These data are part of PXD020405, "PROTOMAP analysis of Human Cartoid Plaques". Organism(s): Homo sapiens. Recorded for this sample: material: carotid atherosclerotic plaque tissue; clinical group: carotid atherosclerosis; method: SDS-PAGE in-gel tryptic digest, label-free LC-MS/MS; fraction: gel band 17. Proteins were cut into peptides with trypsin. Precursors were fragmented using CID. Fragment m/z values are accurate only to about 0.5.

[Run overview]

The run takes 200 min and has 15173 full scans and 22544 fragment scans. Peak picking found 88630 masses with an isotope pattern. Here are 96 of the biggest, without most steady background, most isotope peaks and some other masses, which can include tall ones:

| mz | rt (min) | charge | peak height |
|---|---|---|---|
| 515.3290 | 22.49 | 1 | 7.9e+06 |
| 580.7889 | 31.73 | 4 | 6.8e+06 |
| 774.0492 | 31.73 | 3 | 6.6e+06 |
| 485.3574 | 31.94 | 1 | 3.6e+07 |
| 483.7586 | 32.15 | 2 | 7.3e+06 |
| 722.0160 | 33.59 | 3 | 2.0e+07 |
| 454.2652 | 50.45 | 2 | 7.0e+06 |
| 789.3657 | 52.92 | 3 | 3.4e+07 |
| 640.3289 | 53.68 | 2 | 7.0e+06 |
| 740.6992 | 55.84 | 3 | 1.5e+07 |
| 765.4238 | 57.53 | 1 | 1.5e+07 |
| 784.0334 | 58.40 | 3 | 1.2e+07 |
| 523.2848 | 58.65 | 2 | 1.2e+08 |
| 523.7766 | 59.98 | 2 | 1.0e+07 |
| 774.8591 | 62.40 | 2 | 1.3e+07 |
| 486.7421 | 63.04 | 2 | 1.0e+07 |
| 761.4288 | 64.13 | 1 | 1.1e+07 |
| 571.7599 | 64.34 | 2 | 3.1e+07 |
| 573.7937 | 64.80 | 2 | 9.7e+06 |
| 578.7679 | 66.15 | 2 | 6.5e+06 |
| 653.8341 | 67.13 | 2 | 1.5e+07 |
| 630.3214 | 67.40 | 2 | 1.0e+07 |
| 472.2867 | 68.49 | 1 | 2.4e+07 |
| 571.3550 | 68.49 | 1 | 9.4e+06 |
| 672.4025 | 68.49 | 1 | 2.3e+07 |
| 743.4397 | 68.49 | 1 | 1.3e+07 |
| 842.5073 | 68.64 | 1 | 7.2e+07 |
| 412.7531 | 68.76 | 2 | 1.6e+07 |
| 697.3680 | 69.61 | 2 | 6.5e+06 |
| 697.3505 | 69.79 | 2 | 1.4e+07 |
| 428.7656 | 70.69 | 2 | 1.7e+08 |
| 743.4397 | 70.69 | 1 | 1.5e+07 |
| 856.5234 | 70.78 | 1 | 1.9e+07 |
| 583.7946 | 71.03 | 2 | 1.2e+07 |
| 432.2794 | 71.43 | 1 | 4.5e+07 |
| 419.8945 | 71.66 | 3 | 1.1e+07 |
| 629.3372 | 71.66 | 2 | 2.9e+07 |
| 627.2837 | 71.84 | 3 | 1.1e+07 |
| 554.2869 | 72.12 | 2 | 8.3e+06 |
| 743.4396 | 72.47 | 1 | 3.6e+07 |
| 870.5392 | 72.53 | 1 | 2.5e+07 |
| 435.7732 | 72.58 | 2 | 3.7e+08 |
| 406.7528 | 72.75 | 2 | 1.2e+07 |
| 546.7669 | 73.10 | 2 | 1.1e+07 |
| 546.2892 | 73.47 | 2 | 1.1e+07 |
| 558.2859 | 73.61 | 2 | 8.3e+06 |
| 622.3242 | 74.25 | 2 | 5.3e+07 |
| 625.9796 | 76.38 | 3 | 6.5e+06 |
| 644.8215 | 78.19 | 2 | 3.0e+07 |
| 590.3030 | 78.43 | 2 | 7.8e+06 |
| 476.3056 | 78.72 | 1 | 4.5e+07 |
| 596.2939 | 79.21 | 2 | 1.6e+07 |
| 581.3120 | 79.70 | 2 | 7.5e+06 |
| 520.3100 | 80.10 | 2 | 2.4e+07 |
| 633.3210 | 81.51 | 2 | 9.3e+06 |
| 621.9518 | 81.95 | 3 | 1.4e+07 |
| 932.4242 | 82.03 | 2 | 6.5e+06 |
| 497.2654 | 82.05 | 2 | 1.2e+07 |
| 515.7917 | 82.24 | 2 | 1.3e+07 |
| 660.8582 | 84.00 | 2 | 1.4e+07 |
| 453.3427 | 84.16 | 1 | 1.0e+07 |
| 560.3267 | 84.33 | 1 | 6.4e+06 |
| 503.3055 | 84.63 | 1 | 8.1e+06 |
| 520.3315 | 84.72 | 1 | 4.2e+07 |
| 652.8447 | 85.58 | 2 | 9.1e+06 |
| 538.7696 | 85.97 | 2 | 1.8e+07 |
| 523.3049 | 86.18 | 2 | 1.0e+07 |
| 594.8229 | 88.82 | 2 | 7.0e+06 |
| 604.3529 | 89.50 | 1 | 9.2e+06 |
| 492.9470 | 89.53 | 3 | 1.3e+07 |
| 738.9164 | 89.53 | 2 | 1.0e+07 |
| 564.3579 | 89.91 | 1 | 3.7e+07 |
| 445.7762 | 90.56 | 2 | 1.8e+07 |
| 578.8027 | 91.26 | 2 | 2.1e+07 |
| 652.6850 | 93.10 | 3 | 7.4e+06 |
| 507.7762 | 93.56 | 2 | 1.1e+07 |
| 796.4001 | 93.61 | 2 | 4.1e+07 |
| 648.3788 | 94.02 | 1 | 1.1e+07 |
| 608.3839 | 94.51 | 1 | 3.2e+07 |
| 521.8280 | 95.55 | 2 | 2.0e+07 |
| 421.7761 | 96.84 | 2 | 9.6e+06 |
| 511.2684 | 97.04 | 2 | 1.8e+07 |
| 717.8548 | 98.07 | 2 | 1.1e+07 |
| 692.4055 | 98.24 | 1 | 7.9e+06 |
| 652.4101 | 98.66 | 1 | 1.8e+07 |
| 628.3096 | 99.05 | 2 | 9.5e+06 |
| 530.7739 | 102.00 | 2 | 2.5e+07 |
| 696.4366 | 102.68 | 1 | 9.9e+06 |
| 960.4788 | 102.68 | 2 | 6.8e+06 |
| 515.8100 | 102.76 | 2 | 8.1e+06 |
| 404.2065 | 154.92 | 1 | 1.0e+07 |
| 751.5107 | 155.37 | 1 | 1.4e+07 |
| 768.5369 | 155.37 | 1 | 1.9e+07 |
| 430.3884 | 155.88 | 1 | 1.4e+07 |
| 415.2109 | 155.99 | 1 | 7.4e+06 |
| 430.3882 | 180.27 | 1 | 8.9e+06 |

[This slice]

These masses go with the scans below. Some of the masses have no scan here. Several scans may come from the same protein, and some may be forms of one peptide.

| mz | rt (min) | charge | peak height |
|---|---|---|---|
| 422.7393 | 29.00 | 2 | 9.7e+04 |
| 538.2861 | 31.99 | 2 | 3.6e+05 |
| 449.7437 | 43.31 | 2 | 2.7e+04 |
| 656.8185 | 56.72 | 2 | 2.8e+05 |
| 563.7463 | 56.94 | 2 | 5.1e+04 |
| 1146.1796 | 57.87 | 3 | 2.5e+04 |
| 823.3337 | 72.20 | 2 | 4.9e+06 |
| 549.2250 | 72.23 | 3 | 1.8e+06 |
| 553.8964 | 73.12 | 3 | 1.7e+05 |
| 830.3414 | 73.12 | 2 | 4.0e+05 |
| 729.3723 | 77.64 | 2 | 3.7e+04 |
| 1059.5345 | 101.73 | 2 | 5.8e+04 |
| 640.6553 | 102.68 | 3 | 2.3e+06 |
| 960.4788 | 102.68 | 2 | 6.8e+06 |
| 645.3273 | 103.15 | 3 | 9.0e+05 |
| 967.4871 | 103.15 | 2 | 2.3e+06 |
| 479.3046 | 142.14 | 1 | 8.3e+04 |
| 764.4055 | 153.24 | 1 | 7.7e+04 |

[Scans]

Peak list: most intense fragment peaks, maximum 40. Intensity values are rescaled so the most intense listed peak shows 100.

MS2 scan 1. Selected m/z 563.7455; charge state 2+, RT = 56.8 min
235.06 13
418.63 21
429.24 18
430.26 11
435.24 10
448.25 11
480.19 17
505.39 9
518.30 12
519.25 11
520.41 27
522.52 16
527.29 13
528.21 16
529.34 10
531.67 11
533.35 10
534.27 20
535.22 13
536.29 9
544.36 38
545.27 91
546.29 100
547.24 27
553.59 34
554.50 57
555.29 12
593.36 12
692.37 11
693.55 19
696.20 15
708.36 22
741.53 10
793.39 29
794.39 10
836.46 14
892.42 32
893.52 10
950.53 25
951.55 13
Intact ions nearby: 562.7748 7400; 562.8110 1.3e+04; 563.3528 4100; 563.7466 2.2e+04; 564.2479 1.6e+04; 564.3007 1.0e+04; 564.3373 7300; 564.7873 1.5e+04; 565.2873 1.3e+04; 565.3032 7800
Ion assignments: 235.06 b2; 435.24 b4; 448.25 y3; 520.41 y8²⁺; 546.29 b5-H2O or y4-NH3; 554.50 prec-H2O²⁺; 692.37 y5; 793.39 y6; 794.39 y6 13C; 892.42 y7; 893.52 y7 13C
Proposed sequence: SM[Oxidation]VTEDLC[Carbamidomethyl]R (99%)
From: Complement C1q subcomponent subunit A (C1QA, P02745)

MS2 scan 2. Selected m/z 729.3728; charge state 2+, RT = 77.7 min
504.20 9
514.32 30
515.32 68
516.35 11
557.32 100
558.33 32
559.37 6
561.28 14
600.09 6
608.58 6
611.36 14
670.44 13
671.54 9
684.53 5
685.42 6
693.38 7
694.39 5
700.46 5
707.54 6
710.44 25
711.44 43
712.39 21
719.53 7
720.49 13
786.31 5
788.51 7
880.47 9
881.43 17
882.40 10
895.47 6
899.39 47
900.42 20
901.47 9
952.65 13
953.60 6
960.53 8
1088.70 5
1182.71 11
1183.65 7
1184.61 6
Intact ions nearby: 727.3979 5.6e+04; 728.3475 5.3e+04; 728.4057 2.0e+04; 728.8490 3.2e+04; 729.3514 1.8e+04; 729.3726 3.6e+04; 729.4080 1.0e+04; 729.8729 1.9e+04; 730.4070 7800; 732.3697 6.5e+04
Ion assignments: 561.28 y4; 670.44 b6; 720.49 prec-H2O²⁺; 788.51 y6; 880.47 b8-NH3; 960.53 y8; 1088.70 y9; 1182.71 b10; 1183.65 b10 13C
Proposed sequence: QLQQGDQVWVEK (75%); else something unlisted (25%)
From: Complement C1q subcomponent subunit A (C1QA, P02745), if the peptide is right

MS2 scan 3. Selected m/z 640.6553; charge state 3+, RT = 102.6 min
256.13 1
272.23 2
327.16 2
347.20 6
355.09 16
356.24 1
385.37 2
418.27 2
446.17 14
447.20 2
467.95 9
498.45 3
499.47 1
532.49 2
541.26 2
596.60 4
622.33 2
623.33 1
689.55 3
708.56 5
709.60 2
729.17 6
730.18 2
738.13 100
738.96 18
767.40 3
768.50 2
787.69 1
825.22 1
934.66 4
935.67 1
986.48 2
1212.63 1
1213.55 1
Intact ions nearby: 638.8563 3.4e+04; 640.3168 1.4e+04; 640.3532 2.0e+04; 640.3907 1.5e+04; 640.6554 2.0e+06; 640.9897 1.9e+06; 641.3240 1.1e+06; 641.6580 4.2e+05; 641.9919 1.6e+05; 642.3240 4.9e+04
Ion assignments: 272.23 y2; 347.20 b3; 355.09 y6²⁺; 385.37 y3; 418.27 a4; 446.17 b4; 447.20 b4 13C; 467.95 y8²⁺; 498.45 y4; 499.47 y4 13C; 532.49 y9²⁺; 596.60 y10²⁺; 689.55 y12²⁺; 708.56 y6; 709.60 y6 13C; 738.13 y13²⁺; 934.66 y8; 935.67 y8 13C; 986.48 b9; 1212.63 b11
Proposed sequence: GEC[Carbamidomethyl]VPGEQEPEPILIPR (99%)
From: Protein AMBP (AMBP, P02760)

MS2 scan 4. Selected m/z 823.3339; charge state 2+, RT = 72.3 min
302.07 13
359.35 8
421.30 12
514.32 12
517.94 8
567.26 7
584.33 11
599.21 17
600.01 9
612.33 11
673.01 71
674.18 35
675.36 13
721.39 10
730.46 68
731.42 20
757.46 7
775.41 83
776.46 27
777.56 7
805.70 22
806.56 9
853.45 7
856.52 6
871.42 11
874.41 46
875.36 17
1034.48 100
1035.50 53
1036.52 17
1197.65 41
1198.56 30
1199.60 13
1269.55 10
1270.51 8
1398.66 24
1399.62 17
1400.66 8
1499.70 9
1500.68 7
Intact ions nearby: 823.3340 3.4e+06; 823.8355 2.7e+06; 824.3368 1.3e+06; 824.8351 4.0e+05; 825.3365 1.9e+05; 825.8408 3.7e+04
Ion assignments: 302.07 b3; 359.35 y3-H2O; 421.30 a4; 514.32 y4; 517.94 y8²⁺; 584.33 a5; 599.21 y9²⁺; 612.33 b5; 673.01 y10²⁺; 721.39 y11-H2O²⁺; 730.46 y11²⁺; 757.46 y6-H2O; 775.41 y6; 776.46 y6 13C; 853.45 b7-H2O; 856.52 y7-H2O; 871.42 b7; 874.41 y7; 875.36 y7 13C; 1034.48 y8; 1035.50 y8 13C; 1197.65 y9; 1198.56 y9 13C; 1269.55 b10; 1270.51 b10 13C; 1398.66 b11; 1399.62 b11 13C; 1499.70 b12; 1500.68 b12 13C
Proposed sequence: GEDFYC[Carbamidomethyl]VTC[Carbamidomethyl]HETK (99%)
From: Isoform 1 of Four and a half LIM domains protein 1 (FHL1, Q13642-1) (or a close relative)

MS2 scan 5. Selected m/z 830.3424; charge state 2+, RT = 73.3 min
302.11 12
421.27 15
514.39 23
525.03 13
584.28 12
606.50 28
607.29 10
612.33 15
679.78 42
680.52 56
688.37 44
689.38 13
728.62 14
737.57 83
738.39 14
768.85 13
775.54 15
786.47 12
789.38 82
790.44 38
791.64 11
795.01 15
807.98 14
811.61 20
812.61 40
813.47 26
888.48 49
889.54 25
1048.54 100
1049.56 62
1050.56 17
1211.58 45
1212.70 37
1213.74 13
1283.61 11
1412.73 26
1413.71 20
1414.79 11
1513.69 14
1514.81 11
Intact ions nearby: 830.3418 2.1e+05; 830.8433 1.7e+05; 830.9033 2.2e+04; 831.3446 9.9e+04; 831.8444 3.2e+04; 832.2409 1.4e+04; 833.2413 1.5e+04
Against scan 4, this peptide measures about 14.02 Da heavier. Recurring here: scan 4's b3, b5 and y4. Shifted by that mass: that scan's b10 to 1283.61, b11 to 1412.73, b12 to 1513.69, y6 to 789.38, y7 to 888.48.
Ion assignments: 302.11 b3; 421.27 a4; 514.39 y4; 525.03 y8²⁺; 584.28 a5; 606.50 y9²⁺; 612.33 b5; 679.78 y10²⁺; 688.37 y5; 689.38 y5 13C; 737.57 y11²⁺; 789.38 y6; 790.44 y6 13C; 888.48 y7; 889.54 y7 13C; 1048.54 y8; 1049.56 y8 13C; 1211.58 y9; 1212.70 y9 13C; 1283.61 b10; 1412.73 b11; 1413.71 b11 13C; 1513.69 b12; 1514.81 b12 13C
Proposed sequence: GEDFYC[Carbamidomethyl]VTC[Propionamide]HETK (90%)
From: Isoform 1 of Four and a half LIM domains protein 1 (FHL1, Q13642-1) (or a close relative)

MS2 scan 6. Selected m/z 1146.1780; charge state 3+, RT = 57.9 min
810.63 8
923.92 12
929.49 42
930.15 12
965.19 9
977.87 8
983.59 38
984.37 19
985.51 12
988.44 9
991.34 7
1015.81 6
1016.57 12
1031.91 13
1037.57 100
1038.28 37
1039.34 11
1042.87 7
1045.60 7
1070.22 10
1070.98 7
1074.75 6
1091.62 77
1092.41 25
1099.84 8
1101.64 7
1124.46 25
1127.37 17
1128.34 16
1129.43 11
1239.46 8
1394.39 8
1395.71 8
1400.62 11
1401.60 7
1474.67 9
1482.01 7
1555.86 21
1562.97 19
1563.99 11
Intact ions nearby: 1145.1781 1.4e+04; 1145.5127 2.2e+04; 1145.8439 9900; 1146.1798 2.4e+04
Ion assignments: 923.92 y18²⁺; 965.19 b20²⁺ or b30³⁺; 988.44 y19²⁺; 1031.91 y20²⁺; 1091.62 y21-H2O²⁺
Proposed sequence: HGTTHGQTGDTSGHSQ[Deamidated]SGHGQSTQSGSSTTGRRR (40%); else HGTTHGQ[Deamidated]TGDTSGHSQSGHGQSTQSGSSTTGRRR (10%); else HGTTHGQTGDTSGHSQSGHGQSTQ[Deamidated]SGSSTTGRRR (5%); else HGTTHGQTGDTSGHSQSGHGQ[Deamidated]STQSGSSTTGRRR (5%); else something unlisted (40%)
From: Filaggrin-2 (FLG2, Q5D862), a common contaminant, if the peptide is right

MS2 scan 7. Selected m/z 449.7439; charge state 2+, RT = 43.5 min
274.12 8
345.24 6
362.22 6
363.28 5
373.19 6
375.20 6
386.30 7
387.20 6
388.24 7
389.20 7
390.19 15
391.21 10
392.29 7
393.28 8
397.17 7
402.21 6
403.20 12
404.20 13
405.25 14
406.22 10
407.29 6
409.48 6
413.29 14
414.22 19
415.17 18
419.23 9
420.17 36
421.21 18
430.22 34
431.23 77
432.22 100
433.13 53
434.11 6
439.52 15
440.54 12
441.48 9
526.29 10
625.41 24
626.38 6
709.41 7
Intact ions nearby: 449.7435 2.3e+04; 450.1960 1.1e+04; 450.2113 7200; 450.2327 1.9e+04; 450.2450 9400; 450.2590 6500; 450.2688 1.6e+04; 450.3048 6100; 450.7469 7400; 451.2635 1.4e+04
Ion assignments: 274.12 b2; 345.24 a3; 373.19 b3; 393.28 y6²⁺; 413.29 y3; 526.29 y4; 625.41 y5; 626.38 y5 13C
Proposed sequence: LC[Carbamidomethyl]VLHEK (25%); else WKAAYTR at M+3 (10%); else something unlisted (65%)
From: Albumin (ALB, P02768), if the peptide is right

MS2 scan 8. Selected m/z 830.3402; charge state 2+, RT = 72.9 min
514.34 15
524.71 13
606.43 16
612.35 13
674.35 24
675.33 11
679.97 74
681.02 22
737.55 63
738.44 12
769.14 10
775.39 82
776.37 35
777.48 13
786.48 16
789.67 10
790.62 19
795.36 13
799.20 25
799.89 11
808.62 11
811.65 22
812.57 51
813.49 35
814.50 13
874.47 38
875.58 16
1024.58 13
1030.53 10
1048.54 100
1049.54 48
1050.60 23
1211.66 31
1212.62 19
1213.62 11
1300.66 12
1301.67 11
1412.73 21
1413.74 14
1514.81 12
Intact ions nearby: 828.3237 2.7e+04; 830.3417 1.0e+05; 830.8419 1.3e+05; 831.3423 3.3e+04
The same precursor as scan 5 and at about the same time. A modification may sit on another residue here, which would move the fragments between the two sites. The peaks in common include scan 5's b11, y4, y8, y8²⁺, y9, y9²⁺, y10²⁺ and y11²⁺.
Ion assignments: 514.34 y4; 524.71 y8²⁺; 606.43 y9²⁺; 612.35 b5; 674.35 y5; 675.33 y5 13C; 679.97 y10²⁺; 737.55 y11²⁺; 775.39 y6; 776.37 y6 13C; 786.48 b6; 874.47 y7; 875.58 y7 13C; 1030.53 y8-H2O; 1048.54 y8; 1049.54 y8 13C; 1211.66 y9; 1212.62 y9 13C; 1412.73 b11; 1413.74 b11 13C
Proposed sequence: GEDFYC[Propionamide]VTC[Carbamidomethyl]HETK (90%)
From: Isoform 1 of Four and a half LIM domains protein 1 (FHL1, Q13642-1) (or a close relative)

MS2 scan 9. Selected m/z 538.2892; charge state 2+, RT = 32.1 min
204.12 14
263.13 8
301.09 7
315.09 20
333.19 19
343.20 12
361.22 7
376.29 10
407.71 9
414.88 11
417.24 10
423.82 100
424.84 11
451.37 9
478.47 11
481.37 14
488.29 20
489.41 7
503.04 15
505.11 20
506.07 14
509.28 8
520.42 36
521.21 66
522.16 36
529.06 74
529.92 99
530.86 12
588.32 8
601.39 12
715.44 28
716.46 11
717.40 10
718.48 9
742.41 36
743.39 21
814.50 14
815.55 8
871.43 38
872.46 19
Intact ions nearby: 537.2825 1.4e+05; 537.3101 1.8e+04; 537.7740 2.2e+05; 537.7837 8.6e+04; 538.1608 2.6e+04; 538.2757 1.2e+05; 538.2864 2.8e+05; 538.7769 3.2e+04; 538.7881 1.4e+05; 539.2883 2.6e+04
Ion assignments: 301.09 y5²⁺; 333.19 a3; 343.20 b3-H2O; 361.22 b3; 407.71 y7²⁺; 417.24 y3; 451.37 y8²⁺ or b8²⁺; 488.29 y4; 489.41 y4 13C; 529.06 prec-H2O²⁺; 588.32 b5; 601.39 y5; 715.44 y6; 716.46 y6 13C; 814.50 y7; 815.55 y7 13C
Proposed sequence: C[Propionamide]SVNLANKR (75%); else something unlisted (25%)
From: Isoform 1 of Four and a half LIM domains protein 1 (FHL1, Q13642-1) (or a close relative), if the peptide is right

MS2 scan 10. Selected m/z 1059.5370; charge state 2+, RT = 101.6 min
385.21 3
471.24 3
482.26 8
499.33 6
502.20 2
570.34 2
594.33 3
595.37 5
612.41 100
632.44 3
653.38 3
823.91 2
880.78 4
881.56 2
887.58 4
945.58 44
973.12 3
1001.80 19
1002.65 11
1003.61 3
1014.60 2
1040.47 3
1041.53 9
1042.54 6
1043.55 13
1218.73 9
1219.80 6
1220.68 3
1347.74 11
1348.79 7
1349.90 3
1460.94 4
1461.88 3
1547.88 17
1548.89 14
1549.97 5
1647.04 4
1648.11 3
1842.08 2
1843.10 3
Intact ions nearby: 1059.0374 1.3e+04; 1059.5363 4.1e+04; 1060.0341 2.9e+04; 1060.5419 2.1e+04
Ion assignments: 471.24 b5; 570.34 b6; 612.41 y5-H2O; 880.78 y15²⁺; 887.58 y7; 973.12 y17²⁺; 1001.80 y18²⁺; 1002.65 y8; 1003.61 y8 13C; 1218.73 y10; 1219.80 y10 13C; 1347.74 y11; 1348.79 y11 13C; 1460.94 y12; 1461.88 y12 13C; 1547.88 y13; 1548.89 y13 13C; 1647.04 y14; 1648.11 y14 13C; 1842.08 b17; 1843.10 b17 13C
Proposed sequence: DGGQLVSIESEDEQKLIEK at M+1 (99%)
From: Layilin (LAYN, Q6UX15)

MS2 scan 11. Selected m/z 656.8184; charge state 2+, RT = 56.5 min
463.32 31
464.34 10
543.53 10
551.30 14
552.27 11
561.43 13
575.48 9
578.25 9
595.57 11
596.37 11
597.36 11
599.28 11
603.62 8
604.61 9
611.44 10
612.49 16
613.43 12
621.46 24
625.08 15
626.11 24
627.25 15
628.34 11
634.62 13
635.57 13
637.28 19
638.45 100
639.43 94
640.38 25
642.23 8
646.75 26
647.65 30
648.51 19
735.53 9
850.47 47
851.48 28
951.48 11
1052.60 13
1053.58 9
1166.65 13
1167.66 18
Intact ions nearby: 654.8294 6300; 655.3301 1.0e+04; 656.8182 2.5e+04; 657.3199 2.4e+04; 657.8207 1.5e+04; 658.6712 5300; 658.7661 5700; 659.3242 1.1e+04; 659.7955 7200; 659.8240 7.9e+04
Ion assignments: 463.32 y4; 464.34 y4 13C; 561.43 b5; 578.25 y5; 735.53 b6; 850.47 b7; 851.48 b7 13C; 951.48 b8; 1052.60 b9; 1053.58 b9 13C; 1166.65 b10
Proposed sequence: RSLGFC[Propionamide]DTTNK (75%); else something unlisted (25%)
From: Complement C1q subcomponent subunit A (C1QA, P02745), if the peptide is right

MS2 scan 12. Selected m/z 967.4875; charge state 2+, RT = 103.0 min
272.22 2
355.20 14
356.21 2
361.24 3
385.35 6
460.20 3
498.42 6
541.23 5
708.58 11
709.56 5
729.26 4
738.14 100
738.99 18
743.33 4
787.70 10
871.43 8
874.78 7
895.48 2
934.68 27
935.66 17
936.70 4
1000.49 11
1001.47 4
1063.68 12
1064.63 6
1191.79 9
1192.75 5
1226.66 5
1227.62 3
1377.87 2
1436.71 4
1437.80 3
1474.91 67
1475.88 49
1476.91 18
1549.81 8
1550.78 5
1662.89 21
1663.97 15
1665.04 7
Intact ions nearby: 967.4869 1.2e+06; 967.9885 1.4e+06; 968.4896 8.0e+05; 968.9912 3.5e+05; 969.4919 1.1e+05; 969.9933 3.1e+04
Compared with scan 3, this peptide measures about 14.02 Da heavier. The peaks in common include scan 3's y2, y3, y4, y6, y8 and y13²⁺. Shifted by that mass: scan 3's b3 to 361.24, b4 to 460.20, b9 to 1000.49, b11 to 1226.66.
Ion assignments: 272.22 y2; 361.24 b3; 385.35 y3; 460.20 b4; 498.42 y4; 708.58 y6; 709.56 y6 13C; 738.14 y13²⁺; 743.33 b7; 787.70 y14²⁺; 871.43 b8; 874.78 y15²⁺; 934.68 y8; 935.66 y8 13C; 1000.49 b9; 1001.47 b9 13C; 1063.68 y9; 1064.63 y9 13C; 1191.79 y10; 1192.75 y10 13C; 1226.66 b11; 1227.62 b11 13C; 1377.87 y12; 1436.71 b13; 1437.80 b13 13C; 1474.91 y13; 1475.88 y13 13C; 1549.81 b14; 1550.78 b14 13C; 1662.89 b15; 1663.97 b15 13C
Proposed sequence: GEC[Propionamide]VPGEQEPEPILIPR (90%)
From: Protein AMBP (AMBP, P02760)

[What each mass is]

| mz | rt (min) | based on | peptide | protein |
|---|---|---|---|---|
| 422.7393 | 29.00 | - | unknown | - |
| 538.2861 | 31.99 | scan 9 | C[Propionamide]SVNLANKR (uncertain) | FHL1 (or a close relative), if the peptide is right |
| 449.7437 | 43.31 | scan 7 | LC[Carbamidomethyl]VLHEK (only a guess) | ALB, if the peptide is right |
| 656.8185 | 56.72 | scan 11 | RSLGFC[Propionamide]DTTNK (uncertain) | C1QA, if the peptide is right |
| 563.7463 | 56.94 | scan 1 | SM[Oxidation]VTEDLC[Carbamidomethyl]R | C1QA |
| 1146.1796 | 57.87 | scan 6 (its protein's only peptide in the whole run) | HGTTHGQTGDTSGHSQ[Deamidated]SGHGQSTQSGSSTTGRRR (only a guess) | FLG2, a contaminant, if the peptide is right (rests on one peptide) |
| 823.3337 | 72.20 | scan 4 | GEDFYC[Carbamidomethyl]VTC[Carbamidomethyl]HETK | FHL1 (or a close relative) |
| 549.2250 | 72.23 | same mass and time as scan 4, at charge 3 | GEDFYC[Carbamidomethyl]VTC[Carbamidomethyl]HETK | FHL1 (or a close relative) |
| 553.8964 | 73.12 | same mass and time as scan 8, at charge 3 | GEDFYC[Propionamide]VTC[Carbamidomethyl]HETK | FHL1 (or a close relative) |
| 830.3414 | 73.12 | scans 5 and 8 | GEDFYC[Propionamide]VTC[Carbamidomethyl]HETK | FHL1 (or a close relative) |
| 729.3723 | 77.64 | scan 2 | QLQQGDQVWVEK (uncertain) | C1QA, if the peptide is right |
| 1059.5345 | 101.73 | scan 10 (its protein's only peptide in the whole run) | DGGQLVSIESEDEQKLIEK at M+1 | LAYN (rests on one peptide) |
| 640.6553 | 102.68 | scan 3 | GEC[Carbamidomethyl]VPGEQEPEPILIPR | AMBP |
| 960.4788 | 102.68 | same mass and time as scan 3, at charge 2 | GEC[Carbamidomethyl]VPGEQEPEPILIPR | AMBP |
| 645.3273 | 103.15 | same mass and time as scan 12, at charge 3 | GEC[Propionamide]VPGEQEPEPILIPR | AMBP |
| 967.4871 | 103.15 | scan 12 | GEC[Propionamide]VPGEQEPEPILIPR | AMBP |
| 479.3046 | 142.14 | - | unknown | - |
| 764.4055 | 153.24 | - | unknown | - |